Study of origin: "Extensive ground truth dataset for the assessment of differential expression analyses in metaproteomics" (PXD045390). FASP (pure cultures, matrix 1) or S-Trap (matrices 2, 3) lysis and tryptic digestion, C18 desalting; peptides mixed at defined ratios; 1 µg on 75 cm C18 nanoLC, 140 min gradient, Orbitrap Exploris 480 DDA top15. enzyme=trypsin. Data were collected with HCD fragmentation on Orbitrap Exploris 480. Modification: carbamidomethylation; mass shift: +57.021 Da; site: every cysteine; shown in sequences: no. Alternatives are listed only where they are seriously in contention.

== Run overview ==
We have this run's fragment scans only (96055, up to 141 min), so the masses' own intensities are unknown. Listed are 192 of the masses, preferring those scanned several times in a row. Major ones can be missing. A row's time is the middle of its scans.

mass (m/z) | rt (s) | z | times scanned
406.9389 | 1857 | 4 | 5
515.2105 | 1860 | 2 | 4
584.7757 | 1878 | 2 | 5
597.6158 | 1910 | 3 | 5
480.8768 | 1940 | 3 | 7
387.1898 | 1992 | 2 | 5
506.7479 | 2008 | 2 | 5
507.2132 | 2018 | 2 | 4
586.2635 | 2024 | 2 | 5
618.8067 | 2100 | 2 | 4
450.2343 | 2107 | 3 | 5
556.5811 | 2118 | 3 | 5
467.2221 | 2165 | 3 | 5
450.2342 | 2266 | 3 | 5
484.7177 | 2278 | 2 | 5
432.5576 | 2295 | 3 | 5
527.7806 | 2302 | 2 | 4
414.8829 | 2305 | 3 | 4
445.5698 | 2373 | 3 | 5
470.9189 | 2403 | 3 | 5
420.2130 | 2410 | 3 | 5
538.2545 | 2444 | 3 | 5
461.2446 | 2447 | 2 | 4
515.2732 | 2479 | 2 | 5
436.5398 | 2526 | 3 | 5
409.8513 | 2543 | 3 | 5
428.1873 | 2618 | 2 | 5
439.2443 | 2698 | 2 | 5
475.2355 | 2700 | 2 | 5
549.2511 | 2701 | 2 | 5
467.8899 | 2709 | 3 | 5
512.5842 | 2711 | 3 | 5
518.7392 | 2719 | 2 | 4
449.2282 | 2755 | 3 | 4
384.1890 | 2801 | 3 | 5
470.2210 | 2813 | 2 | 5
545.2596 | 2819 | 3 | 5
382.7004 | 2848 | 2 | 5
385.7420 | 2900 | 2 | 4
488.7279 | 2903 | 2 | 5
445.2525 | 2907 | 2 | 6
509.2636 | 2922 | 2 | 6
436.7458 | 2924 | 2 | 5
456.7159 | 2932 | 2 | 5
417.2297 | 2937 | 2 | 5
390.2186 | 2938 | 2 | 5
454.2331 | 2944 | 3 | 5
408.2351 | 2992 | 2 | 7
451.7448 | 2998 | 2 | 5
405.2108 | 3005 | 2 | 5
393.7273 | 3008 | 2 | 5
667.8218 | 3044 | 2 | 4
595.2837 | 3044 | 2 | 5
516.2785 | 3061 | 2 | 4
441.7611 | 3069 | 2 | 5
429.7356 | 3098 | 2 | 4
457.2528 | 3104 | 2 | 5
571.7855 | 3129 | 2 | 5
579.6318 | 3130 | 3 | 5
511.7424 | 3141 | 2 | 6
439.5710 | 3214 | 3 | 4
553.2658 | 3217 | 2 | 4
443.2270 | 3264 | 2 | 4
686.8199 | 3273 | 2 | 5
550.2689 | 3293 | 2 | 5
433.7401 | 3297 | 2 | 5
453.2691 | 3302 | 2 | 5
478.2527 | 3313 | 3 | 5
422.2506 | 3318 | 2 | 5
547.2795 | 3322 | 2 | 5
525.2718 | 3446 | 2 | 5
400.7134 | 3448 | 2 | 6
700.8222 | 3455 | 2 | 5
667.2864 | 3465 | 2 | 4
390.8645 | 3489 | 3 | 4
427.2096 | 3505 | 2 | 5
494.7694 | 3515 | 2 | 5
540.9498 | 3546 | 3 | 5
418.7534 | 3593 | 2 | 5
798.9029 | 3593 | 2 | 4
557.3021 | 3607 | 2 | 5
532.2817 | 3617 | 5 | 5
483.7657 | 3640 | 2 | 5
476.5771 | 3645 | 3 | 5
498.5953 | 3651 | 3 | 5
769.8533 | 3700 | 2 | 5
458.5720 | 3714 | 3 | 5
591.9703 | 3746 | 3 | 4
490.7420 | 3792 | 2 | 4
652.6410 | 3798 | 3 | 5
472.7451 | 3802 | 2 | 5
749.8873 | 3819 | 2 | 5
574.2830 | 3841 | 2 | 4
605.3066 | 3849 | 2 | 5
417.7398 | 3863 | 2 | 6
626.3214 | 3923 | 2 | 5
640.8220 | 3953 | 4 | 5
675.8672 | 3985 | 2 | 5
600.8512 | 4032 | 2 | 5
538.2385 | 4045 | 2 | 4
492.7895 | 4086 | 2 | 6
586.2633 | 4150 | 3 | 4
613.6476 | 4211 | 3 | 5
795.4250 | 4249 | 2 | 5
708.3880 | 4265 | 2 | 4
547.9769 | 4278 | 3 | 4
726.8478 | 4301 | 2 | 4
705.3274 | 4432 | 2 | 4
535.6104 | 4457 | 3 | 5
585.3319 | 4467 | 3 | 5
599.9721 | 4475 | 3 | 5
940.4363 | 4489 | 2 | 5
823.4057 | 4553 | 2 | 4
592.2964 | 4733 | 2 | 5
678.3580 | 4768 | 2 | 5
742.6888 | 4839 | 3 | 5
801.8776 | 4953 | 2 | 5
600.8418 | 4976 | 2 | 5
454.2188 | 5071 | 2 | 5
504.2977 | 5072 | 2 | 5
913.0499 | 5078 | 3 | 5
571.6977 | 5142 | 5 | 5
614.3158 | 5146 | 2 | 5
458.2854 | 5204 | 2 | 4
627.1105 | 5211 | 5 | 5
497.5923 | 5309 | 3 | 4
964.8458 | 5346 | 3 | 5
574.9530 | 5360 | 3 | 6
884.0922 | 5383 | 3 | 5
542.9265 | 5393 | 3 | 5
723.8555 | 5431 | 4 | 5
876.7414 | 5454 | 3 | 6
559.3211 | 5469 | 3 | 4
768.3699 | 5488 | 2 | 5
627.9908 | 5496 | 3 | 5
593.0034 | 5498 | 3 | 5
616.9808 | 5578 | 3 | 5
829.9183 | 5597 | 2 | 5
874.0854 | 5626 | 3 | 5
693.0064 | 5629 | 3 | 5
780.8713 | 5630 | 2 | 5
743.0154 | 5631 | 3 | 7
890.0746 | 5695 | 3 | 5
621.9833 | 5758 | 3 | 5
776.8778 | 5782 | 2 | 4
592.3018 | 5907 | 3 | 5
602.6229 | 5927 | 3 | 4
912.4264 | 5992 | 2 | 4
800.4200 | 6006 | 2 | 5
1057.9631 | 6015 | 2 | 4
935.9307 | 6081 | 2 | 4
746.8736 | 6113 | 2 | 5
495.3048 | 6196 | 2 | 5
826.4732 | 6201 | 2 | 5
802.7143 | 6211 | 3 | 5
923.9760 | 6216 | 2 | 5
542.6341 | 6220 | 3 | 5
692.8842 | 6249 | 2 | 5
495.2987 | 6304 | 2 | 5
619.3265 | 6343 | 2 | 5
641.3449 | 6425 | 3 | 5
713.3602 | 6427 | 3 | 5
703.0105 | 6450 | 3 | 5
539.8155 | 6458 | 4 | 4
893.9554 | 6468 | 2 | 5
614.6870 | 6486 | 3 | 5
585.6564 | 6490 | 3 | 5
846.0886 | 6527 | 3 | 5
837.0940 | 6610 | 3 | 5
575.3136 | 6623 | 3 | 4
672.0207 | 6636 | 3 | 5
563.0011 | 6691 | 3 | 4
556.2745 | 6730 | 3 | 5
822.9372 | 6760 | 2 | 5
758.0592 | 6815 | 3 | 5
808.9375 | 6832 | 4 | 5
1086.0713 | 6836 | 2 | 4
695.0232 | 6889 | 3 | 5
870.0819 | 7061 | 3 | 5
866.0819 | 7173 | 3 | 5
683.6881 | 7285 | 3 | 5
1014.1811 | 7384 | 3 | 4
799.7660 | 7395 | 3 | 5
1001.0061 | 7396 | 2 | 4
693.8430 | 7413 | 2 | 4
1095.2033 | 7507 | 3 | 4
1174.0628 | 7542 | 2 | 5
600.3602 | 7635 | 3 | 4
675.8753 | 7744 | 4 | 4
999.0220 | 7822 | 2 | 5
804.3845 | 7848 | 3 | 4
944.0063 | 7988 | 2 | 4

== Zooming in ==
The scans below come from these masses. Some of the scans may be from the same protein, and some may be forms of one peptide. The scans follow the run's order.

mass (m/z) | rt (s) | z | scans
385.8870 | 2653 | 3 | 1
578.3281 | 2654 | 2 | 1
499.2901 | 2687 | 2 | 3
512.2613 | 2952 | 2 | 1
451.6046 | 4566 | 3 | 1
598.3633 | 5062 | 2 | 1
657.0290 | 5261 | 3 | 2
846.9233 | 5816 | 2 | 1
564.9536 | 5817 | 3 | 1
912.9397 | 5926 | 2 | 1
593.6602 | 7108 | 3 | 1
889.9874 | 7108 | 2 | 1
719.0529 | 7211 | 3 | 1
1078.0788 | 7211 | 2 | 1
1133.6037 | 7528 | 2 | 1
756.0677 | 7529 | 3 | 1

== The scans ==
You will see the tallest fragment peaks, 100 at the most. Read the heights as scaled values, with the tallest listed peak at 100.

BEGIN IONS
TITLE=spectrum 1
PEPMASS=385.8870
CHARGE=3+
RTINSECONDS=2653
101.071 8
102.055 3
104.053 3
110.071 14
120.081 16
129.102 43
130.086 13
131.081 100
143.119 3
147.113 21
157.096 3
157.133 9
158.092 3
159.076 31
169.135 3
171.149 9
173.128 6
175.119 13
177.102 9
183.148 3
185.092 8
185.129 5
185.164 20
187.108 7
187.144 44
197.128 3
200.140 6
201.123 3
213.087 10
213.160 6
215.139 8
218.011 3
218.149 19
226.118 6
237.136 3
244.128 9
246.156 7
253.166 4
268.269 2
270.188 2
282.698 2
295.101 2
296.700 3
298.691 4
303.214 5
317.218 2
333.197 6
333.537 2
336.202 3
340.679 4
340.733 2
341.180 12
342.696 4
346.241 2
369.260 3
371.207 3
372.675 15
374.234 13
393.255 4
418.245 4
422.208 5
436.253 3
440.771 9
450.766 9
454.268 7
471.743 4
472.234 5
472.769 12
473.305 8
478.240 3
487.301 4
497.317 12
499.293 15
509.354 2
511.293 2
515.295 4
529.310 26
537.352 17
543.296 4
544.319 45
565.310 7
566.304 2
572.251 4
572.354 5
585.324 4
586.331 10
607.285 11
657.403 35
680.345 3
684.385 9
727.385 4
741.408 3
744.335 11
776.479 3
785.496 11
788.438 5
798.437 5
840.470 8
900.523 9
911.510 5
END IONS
Interpretation: SAPDKLGLQAR
Match confidence: very strong
Matched peaks: 131.081: a2; 544.319: y5; 657.403: y6; 159.076: b2; 499.293: y9 2+; 175.119: y1; 341.180: int. PDK; 785.496: y7; 900.523: y8; 450.766: y8 2+; 101.071: imm(Q); 454.268: int. PDKL; 246.156: y2; 333.197: y9 3+; 393.255: y7 2+; 487.301: y4; 158.092: y1-NH3
Looks chimeric with: VLRPAM[Oxidation]VGVAK (3+), giving 147.113: y1; 213.160: b2; 218.149: y2; 317.218: y3; 369.260: b3; 473.305: y5; 537.352: b5; 684.385: b6; 840.470: b8

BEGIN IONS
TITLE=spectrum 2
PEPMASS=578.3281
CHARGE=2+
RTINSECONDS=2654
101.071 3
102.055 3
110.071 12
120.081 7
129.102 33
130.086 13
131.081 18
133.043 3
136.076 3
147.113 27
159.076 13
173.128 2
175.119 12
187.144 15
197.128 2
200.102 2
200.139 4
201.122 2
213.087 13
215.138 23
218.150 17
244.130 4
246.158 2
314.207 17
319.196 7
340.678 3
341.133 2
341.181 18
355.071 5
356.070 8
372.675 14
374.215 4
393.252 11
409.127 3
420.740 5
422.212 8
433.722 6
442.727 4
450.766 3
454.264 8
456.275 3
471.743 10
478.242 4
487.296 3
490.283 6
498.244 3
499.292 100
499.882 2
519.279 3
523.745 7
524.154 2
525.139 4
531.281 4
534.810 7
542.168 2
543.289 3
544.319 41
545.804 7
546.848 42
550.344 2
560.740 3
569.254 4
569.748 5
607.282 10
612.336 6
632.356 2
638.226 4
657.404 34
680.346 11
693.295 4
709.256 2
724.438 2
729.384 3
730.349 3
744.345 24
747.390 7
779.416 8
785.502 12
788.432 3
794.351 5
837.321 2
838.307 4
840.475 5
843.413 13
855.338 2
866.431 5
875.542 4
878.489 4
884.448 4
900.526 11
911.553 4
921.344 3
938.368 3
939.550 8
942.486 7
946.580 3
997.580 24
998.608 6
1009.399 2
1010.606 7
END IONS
Same neutral mass as scan 1, in a different charge state and at about the same time. Recurring here: scan 1's y4, y5, y6, y7, y7 2+, y8, y8 2+ and y9 2+.
Interpretation: SAPDKLGLQAR
Match confidence: very strong
Matched peaks: 499.292: y9 2+; 544.319: y5; 657.404: y6; 997.580: y9; 341.181: int. PDK; 131.081: a2; 159.076: b2; 785.502: y7; 175.119: y1; 900.526: y8; 393.252: y7 2+; 454.264: int. PDKL; 534.810: y10 2+; 490.283: y9-H2O 2+; 612.336: b6; 374.215: y3; 450.766: y8 2+; 101.071: imm(Q); 487.296: y4; 246.158: y2
Looks chimeric with: TLVVHEVM[Oxidation]GR (2+), giving 215.138: b2; 314.207: b3; 478.242: y4; 607.282: y5; 744.345: y6; 843.413: y7; 942.486: y8

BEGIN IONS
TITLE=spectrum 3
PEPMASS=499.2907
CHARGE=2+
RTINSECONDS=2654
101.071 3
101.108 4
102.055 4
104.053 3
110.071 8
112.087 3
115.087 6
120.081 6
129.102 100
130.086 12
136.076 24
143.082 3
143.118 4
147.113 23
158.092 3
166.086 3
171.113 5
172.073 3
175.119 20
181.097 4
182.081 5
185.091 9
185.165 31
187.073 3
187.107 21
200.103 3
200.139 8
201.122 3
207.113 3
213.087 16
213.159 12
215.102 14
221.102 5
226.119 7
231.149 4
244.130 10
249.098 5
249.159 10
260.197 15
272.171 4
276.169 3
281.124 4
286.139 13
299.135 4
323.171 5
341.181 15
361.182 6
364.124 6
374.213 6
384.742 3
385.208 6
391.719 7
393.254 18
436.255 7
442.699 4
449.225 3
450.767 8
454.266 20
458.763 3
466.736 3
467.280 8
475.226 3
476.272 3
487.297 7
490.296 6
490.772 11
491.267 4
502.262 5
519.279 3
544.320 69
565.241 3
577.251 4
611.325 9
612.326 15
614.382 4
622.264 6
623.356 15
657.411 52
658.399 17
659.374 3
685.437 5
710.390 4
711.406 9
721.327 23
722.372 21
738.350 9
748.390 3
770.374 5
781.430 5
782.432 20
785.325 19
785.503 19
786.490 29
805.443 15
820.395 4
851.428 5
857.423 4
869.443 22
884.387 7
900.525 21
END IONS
Against scan 1, the neutral mass is about 158.07 Da lighter. The peaks in common include that scan's y1, y4, y5, y6, y7, y7 2+, y8 and y8 2+.
Interpretation: PDKLGLQAR
Match confidence: very strong
Matched peaks: 544.320: y5; 657.411: y6; 900.525: y8; 454.266: b4; 175.119: y1; 785.503: y7; 393.254: y7 2+; 213.087: b2; 341.181: b3; 185.091: a2; 450.767: y8 2+; 436.255: b4-H2O; 487.297: y4; 374.213: y3; 323.171: b3-H2O; 101.108: imm(K); 101.071: imm(Q); 112.087: imm(R-NH3); 158.092: y1-NH3; 384.742: y7-NH3 2+

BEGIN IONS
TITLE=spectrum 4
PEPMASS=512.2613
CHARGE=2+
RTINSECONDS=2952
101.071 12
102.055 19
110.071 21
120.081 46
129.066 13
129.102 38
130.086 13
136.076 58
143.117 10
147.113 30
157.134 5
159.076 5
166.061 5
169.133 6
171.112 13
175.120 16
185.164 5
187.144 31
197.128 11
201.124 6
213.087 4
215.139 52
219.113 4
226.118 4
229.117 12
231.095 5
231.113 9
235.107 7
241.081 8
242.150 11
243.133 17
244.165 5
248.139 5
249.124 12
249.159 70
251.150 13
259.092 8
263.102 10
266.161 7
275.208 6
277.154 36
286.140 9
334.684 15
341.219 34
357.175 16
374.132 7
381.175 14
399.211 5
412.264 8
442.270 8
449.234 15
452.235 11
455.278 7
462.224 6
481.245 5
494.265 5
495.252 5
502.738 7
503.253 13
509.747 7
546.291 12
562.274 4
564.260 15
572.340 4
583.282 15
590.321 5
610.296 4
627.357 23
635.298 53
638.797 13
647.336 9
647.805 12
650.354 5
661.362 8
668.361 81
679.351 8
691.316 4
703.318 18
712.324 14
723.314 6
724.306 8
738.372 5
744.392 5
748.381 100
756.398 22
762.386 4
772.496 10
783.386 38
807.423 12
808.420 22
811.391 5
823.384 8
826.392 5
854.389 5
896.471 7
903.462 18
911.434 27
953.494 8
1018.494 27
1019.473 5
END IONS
Interpretation: QFTTGDLNK
Match confidence: moderate
Matched peaks: 748.381: y7; 120.081: imm(F); 129.102: y1-H2O; 147.113: y1; 503.253: prec-H2O 2+; 130.086: y1-NH3; 101.071: a1; 546.291: y5; 647.336: y6; 248.139: a2
Looks chimeric with: AGLDPETPPK (2+), giving 129.066: b2; 242.150: b3; 244.165: y2; 341.219: y3; 357.175: b4; 442.270: y4; 668.361: y6; 783.386: y7; 896.471: y8; 953.494: y9

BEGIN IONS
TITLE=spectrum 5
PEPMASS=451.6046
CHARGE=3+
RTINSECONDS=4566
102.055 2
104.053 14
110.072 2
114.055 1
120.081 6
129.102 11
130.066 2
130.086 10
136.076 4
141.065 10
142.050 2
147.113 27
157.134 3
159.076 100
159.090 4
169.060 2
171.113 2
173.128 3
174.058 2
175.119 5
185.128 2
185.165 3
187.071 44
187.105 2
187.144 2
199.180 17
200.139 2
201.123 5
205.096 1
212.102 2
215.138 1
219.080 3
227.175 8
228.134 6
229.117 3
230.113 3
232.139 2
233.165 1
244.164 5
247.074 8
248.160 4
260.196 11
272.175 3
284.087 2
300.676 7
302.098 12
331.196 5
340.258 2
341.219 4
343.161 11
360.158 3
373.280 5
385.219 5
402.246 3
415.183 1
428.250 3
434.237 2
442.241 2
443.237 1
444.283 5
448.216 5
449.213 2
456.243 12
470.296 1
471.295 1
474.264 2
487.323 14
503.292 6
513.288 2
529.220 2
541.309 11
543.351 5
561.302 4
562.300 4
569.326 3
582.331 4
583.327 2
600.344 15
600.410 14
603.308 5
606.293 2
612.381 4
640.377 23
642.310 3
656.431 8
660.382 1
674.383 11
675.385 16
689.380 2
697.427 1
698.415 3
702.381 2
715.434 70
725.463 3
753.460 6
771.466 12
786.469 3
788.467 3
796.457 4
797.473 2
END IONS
Interpretation: RLN[Deamidated]GVVLPTGGIR
Match confidence: weak
Matched peaks: 640.377: b6; 600.344: y6; 541.309: b5; 300.676: y6 2+; 503.292: y5; 753.460: b7; 385.219: b3; 175.119: y1; 582.331: y6-H2O; 612.381: a6; 725.463: a7; 402.246: y4; 442.241: b4

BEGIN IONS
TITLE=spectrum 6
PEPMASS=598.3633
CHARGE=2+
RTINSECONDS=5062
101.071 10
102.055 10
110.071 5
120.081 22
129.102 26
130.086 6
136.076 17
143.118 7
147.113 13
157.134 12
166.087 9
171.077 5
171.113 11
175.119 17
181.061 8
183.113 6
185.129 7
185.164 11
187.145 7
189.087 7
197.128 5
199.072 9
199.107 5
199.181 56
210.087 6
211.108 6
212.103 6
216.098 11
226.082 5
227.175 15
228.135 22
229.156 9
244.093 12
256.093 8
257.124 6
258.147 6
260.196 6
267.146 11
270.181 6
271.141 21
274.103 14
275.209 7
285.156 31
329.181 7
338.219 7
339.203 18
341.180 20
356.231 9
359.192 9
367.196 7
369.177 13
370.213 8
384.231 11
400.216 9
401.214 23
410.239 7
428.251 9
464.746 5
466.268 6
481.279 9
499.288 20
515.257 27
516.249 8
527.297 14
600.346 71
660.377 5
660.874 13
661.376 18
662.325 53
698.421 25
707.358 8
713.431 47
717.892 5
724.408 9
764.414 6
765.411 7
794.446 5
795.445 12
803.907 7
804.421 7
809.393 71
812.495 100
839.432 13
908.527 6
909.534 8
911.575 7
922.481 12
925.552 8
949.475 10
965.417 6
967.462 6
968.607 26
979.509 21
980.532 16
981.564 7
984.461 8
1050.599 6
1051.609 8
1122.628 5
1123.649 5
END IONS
Interpretation: LNGVVLPTGGIR
Match confidence: very strong
Matched peaks: 812.495: y8; 600.346: y6; 713.431: y7; 285.156: b3; 968.607: y10; 228.135: b2; 271.141: int. NGV; 175.119: y1; 267.146: b3-H2O; 216.098: int. TGG; 384.231: b4; 356.231: a4; 329.181: int. TGGI; 911.575: y9; 367.196: b4-NH3; 466.268: b5-NH3; 908.527: b10; 211.108: b2-NH3
Looks chimeric with: ESGLFFNPER (2+), giving 274.103: b3; 401.214: y3; 515.257: y4; 662.325: y5; 809.393: y6; 922.481: y7

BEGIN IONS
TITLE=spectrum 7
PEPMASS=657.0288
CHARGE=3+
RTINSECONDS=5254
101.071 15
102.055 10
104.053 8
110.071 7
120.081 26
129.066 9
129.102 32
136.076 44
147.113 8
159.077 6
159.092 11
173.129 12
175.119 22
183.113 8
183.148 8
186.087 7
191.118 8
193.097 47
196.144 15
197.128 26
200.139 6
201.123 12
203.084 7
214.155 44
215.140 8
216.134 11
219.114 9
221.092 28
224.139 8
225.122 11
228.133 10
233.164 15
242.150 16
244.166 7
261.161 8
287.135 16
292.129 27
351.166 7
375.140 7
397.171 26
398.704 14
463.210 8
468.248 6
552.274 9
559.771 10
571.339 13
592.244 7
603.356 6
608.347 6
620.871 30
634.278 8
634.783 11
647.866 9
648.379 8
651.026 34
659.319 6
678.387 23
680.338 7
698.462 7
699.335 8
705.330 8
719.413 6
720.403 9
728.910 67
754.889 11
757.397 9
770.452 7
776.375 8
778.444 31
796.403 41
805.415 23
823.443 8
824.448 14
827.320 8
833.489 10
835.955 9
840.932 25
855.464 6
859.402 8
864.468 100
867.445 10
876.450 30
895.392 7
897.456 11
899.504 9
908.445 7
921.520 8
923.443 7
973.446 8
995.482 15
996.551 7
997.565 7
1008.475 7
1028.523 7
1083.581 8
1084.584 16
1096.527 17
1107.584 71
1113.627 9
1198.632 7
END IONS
Interpretation: QIGDVTDVASREPVILTR
Match confidence: very strong
Matched peaks: 864.468: y16 2+; 728.910: y13 2+; 214.155: a2; 651.026: prec-H2O 3+; 778.444: y14 2+; 620.871: y11 2+; 397.171: b4-NH3; 678.387: y12 2+; 175.119: y1; 242.150: b2; 101.071: a1; 571.339: y10 2+; 225.122: b2-NH3; 102.055: imm(E); 835.955: y15 2+; 720.403: y13-NH3 2+; 224.139: b2-H2O; 698.462: y6; 855.464: y16-H2O 2+
Looks chimeric with: GYAATDASKPLTPFTFER (3+), giving 221.092: b2; 292.129: b3; 552.274: y4; 796.403: y6; 1107.584: y9

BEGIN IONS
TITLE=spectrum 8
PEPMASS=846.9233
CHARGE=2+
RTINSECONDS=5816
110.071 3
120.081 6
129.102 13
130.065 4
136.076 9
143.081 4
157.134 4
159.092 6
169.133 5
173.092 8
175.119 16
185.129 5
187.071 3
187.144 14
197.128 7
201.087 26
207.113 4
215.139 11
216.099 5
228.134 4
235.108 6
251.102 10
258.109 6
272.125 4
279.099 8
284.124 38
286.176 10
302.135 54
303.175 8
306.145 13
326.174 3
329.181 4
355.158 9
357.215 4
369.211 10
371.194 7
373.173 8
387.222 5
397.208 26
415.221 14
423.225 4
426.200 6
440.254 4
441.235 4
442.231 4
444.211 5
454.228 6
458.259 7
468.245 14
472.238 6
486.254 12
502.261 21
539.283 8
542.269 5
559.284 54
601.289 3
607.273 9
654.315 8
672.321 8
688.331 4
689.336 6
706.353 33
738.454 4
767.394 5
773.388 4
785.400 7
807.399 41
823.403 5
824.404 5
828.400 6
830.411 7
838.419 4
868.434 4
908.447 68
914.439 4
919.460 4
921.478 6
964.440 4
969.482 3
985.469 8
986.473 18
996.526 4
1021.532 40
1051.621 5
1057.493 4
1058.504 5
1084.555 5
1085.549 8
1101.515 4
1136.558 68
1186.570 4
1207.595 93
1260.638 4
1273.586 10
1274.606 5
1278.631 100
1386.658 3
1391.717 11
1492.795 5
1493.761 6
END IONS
Interpretation: AETIAADLTTFGPTER
Match confidence: very strong
Matched peaks: 1278.631: y12; 1207.595: y11; 1136.558: y10; 908.447: y8; 302.135: b3; 559.284: y5; 807.399: y7; 1021.532: y9; 284.124: b3-H2O; 706.353: y6; 201.087: b2; 397.208: b4-H2O; 502.261: y4; 175.119: y1; 187.144: int. TI-CO; 415.221: b4; 468.245: b5-H2O; 306.145: int. TFG; 486.254: b5; 1391.717: y13; 215.139: int. TI; 286.176: int. TIA; 654.315: b7-H2O; 173.092: a2; 672.321: b7; 539.283: b6-H2O; 785.400: b8; 197.128: int. TI-H2O; 458.259: a5; 371.194: int. IAAD; 258.109: int. AAD; 120.081: imm(F); 387.222: a4; 185.129: int. IA; 767.394: b8-H2O; 143.081: int. AA; 357.215: int. TIAA; 838.419: prec-NH3 2+; 157.134: int. IA-CO; 868.434: b9-H2O; 187.071: int. AD; 969.482: b10-H2O

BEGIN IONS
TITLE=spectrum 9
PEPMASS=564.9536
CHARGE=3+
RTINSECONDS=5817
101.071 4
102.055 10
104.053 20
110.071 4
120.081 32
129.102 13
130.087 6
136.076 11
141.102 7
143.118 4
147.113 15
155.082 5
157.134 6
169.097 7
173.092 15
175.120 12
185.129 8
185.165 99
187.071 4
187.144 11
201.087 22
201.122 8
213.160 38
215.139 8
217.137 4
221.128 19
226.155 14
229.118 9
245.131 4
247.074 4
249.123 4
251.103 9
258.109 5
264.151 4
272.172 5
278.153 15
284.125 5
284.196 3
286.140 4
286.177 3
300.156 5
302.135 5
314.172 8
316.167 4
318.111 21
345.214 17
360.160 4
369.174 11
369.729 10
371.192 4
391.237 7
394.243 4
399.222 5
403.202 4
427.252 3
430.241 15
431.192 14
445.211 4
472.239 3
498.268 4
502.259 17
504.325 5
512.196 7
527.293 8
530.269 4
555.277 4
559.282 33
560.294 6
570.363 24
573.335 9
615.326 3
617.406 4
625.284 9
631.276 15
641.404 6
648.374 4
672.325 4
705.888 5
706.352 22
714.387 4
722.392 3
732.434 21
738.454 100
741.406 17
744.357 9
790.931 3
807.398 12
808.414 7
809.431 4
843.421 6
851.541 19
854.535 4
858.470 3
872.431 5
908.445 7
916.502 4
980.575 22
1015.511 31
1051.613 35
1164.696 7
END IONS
Same neutral mass as scan 8, at another charge and at about the same time. Shared peaks include that scan's b3, b7, y1, y4, y5, y6, y7 and y8.
Interpretation: AETIAADLTTFGPTER
Match confidence: very strong
Matched peaks: 559.282: y5; 120.081: imm(F); 201.087: b2; 706.352: y6; 502.259: y4; 173.092: a2; 807.398: y7; 175.120: y1; 102.055: imm(E); 908.445: y8; 302.135: b3; 284.125: b3-H2O; 672.325: b7
Looks chimeric with: LVADMLAELPAPKPTK (3+), giving 147.113: y1; 213.160: b2; 284.196: b3; 345.214: y3; 399.222: b4; 570.363: y5; 714.387: b7; 738.454: y7; 980.575: y9; 1051.613: y10; 1164.696: y11

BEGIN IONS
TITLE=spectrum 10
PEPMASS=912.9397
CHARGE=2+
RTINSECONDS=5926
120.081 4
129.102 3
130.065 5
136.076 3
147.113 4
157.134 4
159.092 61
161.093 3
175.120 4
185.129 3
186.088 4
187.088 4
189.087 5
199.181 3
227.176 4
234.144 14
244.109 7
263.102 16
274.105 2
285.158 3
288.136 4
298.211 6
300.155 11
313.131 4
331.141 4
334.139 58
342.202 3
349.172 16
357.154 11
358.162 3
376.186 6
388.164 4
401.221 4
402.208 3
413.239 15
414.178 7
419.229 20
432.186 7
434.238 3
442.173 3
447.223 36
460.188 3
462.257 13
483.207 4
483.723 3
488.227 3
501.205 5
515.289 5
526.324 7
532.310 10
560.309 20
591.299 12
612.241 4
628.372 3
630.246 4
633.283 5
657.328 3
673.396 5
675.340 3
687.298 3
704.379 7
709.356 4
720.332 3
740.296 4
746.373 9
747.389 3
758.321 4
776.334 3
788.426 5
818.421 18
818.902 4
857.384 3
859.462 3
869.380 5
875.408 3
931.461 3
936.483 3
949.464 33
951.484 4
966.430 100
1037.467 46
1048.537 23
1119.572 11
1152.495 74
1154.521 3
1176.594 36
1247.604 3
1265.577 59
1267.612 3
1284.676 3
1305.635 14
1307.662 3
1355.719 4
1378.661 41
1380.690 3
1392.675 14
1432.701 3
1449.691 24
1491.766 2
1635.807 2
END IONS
Interpretation: FDAILLDAPCSSTGTTR
Match confidence: very strong
Matched peaks: 966.430: y9; 1152.495: y11; 1265.577: y12; 334.139: b3; 1037.467: y10; 1378.661: y13; 447.223: b4; 560.309: b5; 419.229: a4; 263.102: b2; 413.239: int. DAIL; 300.155: int. DAI; 532.310: a5; 746.373: y14 2+; 298.211: int. AIL; 633.283: y12 2+; 673.396: b6; 869.380: y8; 788.426: b7; 120.081: imm(F); 227.176: int. IL; 709.356: y7; 175.120: y1; 157.134: int. AI-CO; 185.129: int. AI; 859.462: b8; 434.238: y4; 342.202: int. LLD; 199.181: int. IL-CO; 483.723: y9 2+; 1491.766: y14
Looks chimeric with: STWGSEGAVMNLEIDSK (2+), giving 147.113: y1; 189.087: b2; 234.144: y2; 349.172: y3; 432.186: b4; 462.257: y4; 591.299: y5; 704.379: y6; 818.421: y7; 949.464: y8; 1048.537: y9; 1119.572: y10; 1176.594: y11; 1305.635: y12; 1392.675: y13; 1449.691: y14

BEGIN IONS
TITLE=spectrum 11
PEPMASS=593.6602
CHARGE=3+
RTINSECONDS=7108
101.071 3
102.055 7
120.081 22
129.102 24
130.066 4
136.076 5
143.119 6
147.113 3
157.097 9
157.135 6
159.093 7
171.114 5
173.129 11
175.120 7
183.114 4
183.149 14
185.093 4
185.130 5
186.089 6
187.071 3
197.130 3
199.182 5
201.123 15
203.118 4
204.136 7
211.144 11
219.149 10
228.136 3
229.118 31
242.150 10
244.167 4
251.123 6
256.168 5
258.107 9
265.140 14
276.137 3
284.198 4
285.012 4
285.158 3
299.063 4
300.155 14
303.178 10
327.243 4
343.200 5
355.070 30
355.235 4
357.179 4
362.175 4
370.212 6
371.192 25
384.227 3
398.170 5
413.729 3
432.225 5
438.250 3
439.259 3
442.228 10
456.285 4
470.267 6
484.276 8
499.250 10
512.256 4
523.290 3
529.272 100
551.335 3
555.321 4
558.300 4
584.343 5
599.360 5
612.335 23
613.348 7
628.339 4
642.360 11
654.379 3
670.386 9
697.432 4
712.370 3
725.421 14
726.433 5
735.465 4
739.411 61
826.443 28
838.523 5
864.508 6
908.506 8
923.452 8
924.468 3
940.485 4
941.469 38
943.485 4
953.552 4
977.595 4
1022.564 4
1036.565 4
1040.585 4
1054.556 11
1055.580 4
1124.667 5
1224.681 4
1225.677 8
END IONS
Interpretation: IDAAIAGLLDSPLPEGAR
Match confidence: very strong
Matched peaks: 529.272: y5; 739.411: y7; 941.469: y9; 229.118: b2; 826.443: y8; 371.192: b4; 612.335: b7; 201.123: a2; 265.140: y5 2+; 725.421: b8; 300.155: b3; 183.149: int. PL-CO; 1054.556: y10; 211.144: int. PL; 642.360: y6; 242.150: int. IAG; 303.178: y3; 157.097: int. SP-CO; 258.107: int. DAA; 484.276: b5; 923.452: y9-H2O; 102.055: imm(E); 175.120: y1; 157.135: int. AI-CO; 370.212: y7 2+; 143.119: int. GL-CO; 185.130: int. AI; 171.114: int. GL; 256.168: int. AAI; 584.343: a7; 432.225: y4; 343.200: a4; 185.093: int. SP; 1224.681: y12; 456.285: a5; 1022.564: b11-H2O; 355.235: int. IAGL; 555.321: b6; 512.256: y5-NH3; 284.198: int. GLL; 413.729: y8 2+; 187.071: int. DA

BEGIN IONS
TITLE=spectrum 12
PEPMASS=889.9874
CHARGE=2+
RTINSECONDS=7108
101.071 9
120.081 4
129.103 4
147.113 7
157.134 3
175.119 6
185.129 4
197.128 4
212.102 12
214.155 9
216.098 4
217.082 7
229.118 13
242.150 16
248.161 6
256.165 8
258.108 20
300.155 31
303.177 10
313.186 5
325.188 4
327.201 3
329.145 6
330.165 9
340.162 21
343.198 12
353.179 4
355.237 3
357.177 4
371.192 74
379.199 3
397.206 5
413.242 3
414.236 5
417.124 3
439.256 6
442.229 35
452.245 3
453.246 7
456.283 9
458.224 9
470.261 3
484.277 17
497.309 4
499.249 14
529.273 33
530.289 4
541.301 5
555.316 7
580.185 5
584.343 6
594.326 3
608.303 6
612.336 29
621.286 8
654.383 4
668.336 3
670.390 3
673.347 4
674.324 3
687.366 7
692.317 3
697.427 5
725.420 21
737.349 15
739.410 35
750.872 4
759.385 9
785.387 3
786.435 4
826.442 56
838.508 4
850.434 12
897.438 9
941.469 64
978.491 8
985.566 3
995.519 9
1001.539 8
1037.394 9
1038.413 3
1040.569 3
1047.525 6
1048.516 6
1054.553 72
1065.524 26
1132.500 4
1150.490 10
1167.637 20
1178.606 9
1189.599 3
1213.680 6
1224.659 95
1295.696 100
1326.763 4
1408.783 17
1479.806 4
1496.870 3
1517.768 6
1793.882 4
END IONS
The same neutral mass as scan 11, in a different charge state and at about the same time. Recurring here: scan 11's y1, y3, y5, y7, y8, y9, y10 and y12.
Interpretation: IDAAIAGLLDSPLPEGAR
Match confidence: very strong
Matched peaks: 1295.696: y13; 1224.659: y12; 371.192: b4; 1054.553: y10; 941.469: y9; 826.442: y8; 739.410: y7; 529.273: y5; 300.155: b3; 612.336: b7; 725.420: b8; 1167.637: y11; 258.108: int. DAA; 1408.783: y14; 484.277: b5; 242.150: int. IAG; 229.118: b2; 343.198: a4; 303.177: y3; 456.283: a5; 256.165: int. AAI; 555.316: b6; 175.119: y1; 584.343: a7; 697.427: a8; 397.206: int. LPEG; 313.186: int. AIAG; 838.508: b9; 353.179: b4-H2O; 1479.806: y15; 185.129: int. AI; 594.326: b7-H2O; 327.201: int. AAIA; 1040.569: b11; 157.134: int. AI-CO
Looks chimeric with: TDLQYADDDIPNQLSQIENM[Oxidation]VTK (3+), giving 147.113: y1; 217.082: b2; 248.161: y2; 330.165: b3; 458.224: b4; 608.303: y5; 621.286: b5; 737.349: y6; 850.434: y7; 978.491: y8; 1065.524: y9; 1150.490: b10; 1178.606: y10; 1517.768: y13

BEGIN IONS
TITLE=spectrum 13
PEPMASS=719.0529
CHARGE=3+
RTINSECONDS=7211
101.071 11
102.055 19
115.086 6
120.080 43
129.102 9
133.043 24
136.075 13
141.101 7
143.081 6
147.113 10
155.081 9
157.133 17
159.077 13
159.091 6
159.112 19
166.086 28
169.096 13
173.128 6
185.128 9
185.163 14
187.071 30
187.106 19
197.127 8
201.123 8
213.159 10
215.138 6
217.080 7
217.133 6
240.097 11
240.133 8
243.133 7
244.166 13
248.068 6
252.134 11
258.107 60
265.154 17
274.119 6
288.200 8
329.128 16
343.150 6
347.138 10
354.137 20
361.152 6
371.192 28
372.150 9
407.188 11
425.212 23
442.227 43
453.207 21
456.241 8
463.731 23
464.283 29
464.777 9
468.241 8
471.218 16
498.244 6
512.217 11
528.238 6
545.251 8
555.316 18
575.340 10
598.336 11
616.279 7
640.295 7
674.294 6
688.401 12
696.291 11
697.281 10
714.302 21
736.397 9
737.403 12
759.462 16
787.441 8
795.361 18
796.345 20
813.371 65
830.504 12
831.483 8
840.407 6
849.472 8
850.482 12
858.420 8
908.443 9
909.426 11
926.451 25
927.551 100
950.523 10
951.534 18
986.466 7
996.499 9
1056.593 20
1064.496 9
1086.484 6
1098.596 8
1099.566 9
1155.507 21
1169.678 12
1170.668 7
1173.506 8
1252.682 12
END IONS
Interpretation: DAALAISESQLEPAAIDLTVK
Match confidence: very strong
Matched peaks: 927.551: y9; 258.107: b3; 442.227: b5; 187.071: b2; 464.283: y9 2+; 371.192: b4; 1056.593: y10; 102.055: imm(E); 555.316: b6; 759.462: y7; 159.077: a2; 1169.678: y11; 830.504: y8; 101.071: imm(Q); 240.097: b3-H2O; 147.113: y1; 575.340: y5; 1099.566: b11; 129.102: y1-H2O; 858.420: b9; 240.133: int. PAA; 840.407: b9-H2O
Looks chimeric with: EQNVGGEVLCSVF (2+), giving 166.086: y1; 265.154: y2; 372.150: b3; 471.218: b4; 512.217: y4; 528.238: b5; 714.302: b7; 813.371: b8; 926.451: b9; 1086.484: b10

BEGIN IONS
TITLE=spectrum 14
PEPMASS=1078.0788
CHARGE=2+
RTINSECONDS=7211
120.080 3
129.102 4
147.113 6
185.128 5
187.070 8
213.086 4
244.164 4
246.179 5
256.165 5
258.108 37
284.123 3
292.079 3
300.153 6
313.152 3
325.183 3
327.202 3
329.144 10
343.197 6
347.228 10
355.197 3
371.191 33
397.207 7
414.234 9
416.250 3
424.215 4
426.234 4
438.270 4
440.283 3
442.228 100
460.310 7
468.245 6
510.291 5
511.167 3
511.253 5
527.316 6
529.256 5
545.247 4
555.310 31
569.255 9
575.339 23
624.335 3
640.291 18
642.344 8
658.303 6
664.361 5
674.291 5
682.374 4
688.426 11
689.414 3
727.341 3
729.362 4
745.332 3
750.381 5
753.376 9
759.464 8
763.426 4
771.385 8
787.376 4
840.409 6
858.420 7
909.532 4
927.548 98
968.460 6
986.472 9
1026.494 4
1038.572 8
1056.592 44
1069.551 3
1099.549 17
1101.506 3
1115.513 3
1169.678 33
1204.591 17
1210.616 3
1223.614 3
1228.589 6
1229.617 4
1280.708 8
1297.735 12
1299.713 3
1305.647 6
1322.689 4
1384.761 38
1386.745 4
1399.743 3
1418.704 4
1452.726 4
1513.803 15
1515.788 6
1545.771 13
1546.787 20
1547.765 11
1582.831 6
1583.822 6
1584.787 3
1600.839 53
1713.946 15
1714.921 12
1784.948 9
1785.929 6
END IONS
Same neutral mass as scan 13, in a different charge state and at about the same time. Shared peaks include scan 13's b9, b11, y1, y5, y7, y9, y10 and y11.
Interpretation: DAALAISESQLEPAAIDLTVK
Match confidence: very strong
Matched peaks: 442.228: b5; 927.548: y9; 1600.839: y15; 1056.592: y10; 1384.761: y13; 258.108: b3; 1169.678: y11; 371.191: b4; 555.310: b6; 575.339: y5; 1099.549: b11; 1513.803: y14; 1297.735: y12; 688.426: y6; 347.228: y3; 1784.948: y17; 986.472: b10; 414.234: a5; 753.376: b8-H2O; 1280.708: y12-NH3; 759.464: y7; 642.344: b7; 187.070: b2; 1038.572: y10-H2O; 771.385: b8; 460.310: y4; 858.420: b9; 1583.822: y15-NH3; 147.113: y1; 1228.589: b12; 468.245: int. QLEP; 968.460: b10-H2O; 527.316: a6; 343.197: a4; 1582.831: y15-H2O; 840.409: b9-H2O; 300.153: int. AID; 256.165: int. AAL; 185.128: int. AL; 246.179: y2; 424.215: b5-H2O; 909.532: y9-H2O; 129.102: y1-H2O; 624.335: b7-H2O; 1069.551: prec-NH3 2+; 327.202: int. AALA

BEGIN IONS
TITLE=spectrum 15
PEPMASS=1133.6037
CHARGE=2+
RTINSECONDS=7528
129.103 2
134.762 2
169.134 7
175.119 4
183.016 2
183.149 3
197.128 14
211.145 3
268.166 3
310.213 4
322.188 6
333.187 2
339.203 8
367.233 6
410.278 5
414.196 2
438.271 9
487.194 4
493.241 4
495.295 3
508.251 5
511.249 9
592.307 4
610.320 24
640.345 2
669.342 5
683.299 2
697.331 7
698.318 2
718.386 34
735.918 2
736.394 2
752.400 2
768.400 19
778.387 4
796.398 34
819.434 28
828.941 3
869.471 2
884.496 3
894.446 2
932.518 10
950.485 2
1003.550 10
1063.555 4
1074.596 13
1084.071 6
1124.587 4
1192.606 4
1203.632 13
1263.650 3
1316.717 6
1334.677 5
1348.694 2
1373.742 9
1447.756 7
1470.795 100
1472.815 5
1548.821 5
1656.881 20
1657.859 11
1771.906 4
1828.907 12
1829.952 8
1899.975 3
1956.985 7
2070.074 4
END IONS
Interpretation: VPIGAGDWPGLEAAITPLGEFR
Match confidence: very strong
Matched peaks: 1470.795: y14; 796.398: b8; 718.386: y6; 819.434: y7; 610.320: b7; 1656.881: y15; 768.400: a8; 197.128: b2; 1203.632: y11; 1074.596: y10; 1828.907: y17; 932.518: y8; 1003.550: y9; 438.271: b5; 1373.742: y13; 511.249: int. PIGAGD; 339.203: int. PIGA; 1447.756: b15; 1956.985: y19; 169.134: a2; 367.233: b4; 1316.717: y12; 322.188: y2; 1084.071: y21 2+; 410.278: a5; 508.251: y4; 1334.677: b14; 1548.821: b16; 1192.606: b12; 175.119: y1; 1771.906: y16; 310.213: b3; 592.307: b7-H2O; 1124.587: prec-H2O 2+; 2070.074: y20; 1063.555: b11; 778.387: b8-H2O; 1899.975: y18; 183.149: int. PI-CO; 1263.650: b13; 828.941: y15 2+; 495.295: b6; 268.166: int. PIG; 211.145: int. PI; 950.485: b10

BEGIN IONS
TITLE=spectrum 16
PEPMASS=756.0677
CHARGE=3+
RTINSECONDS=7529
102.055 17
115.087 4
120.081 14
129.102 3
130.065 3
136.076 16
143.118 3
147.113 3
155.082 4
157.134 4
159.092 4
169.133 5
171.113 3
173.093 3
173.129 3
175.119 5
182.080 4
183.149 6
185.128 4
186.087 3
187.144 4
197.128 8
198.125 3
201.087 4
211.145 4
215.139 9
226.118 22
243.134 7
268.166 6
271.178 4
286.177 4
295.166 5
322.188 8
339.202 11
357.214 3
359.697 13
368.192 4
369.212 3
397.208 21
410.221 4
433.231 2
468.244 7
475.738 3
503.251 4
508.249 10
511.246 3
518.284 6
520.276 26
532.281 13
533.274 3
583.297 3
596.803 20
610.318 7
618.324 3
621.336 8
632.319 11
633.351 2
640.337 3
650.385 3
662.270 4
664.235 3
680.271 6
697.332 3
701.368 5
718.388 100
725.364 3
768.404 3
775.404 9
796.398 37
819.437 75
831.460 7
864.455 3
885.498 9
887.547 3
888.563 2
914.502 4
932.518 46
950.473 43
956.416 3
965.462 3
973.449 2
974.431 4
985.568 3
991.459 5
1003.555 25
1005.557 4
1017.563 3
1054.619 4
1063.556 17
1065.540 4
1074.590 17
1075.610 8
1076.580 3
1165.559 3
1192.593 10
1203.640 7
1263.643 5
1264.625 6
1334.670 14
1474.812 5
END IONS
Same neutral mass as scan 15, in a different charge state and at about the same time. Recurring here: scan 15's y2, y4, y6, y7, y8, y9, y10 and y11.
Interpretation: VPIGAGDWPGLEAAITPLGEFR
Match confidence: very strong
Matched peaks: 718.388: y6; 819.437: y7; 932.518: y8; 950.473: b10; 796.398: b8; 1003.555: y9; 226.118: y3 2+; 397.208: int. PGLE; 1063.556: b11; 102.055: imm(E); 1074.590: y10; 120.081: imm(F); 1334.670: b14; 359.697: y6 2+; 339.202: int. PIGA; 1192.593: b12; 508.249: y4; 215.139: int. IT; 197.128: b2; 322.188: y2; 621.336: y5; 468.244: int. PGLEA; 243.134: int. LE; 610.318: b7; 1203.640: y11; 183.149: int. PI-CO; 268.166: int. PIG; 169.133: a2; 175.119: y1; 1263.643: b13; 155.082: int. PG; 410.221: y7 2+; 286.177: int. AIT; 914.502: y8-H2O; 201.087: int. EA; 211.145: int. PI; 159.092: imm(W); 187.144: int. IT-CO; 157.134: int. AI-CO; 185.128: int. AI; 173.093: int. EA-CO; 357.214: int. AAIT; 369.212: int. TPLG; 143.118: int. IG-CO; 768.404: a8; 171.113: int. IG; 186.087: int. GAG

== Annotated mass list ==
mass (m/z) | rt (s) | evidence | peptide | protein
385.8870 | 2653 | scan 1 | SAPDKLGLQAR | rsmB
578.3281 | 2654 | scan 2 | SAPDKLGLQAR | rsmB
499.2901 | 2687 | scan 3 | PDKLGLQAR | rsmB
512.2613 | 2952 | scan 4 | QFTTGDLNK (uncertain) | Antitoxin (Q1M7K7), if the peptide is right
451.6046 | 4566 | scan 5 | RLN[Deamidated]GVVLPTGGIR (only a guess) | rsmB, if the peptide is right
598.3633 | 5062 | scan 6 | LNGVVLPTGGIR | rsmB
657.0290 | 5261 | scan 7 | QIGDVTDVASREPVILTR | Antitoxin (Q1M7K7)
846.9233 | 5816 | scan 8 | AETIAADLTTFGPTER | rsmB
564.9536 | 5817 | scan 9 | AETIAADLTTFGPTER | rsmB
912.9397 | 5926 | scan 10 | FDAILLDAPCSSTGTTR | rsmB
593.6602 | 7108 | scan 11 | IDAAIAGLLDSPLPEGAR | rsmB
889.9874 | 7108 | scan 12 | IDAAIAGLLDSPLPEGAR | rsmB
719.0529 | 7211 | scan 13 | DAALAISESQLEPAAIDLTVK | rsmB
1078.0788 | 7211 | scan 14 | DAALAISESQLEPAAIDLTVK | rsmB
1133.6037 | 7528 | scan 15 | VPIGAGDWPGLEAAITPLGEFR | rsmB
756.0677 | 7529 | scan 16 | VPIGAGDWPGLEAAITPLGEFR | rsmB

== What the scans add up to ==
- Scans 1, 2, 3, 6, 8, 9, 10, 11, 12, 13, 14, 15 and 16: 8 peptides of Ribosomal RNA small subunit methyltransferase B (rsmB, Q1MA33, Rhizobium johnstonii). These scans cover residues 20-30, 85-102, 185-205, 215-226, 312-344 and 411-432 of its 460 residues. Scan 5 may belong here too.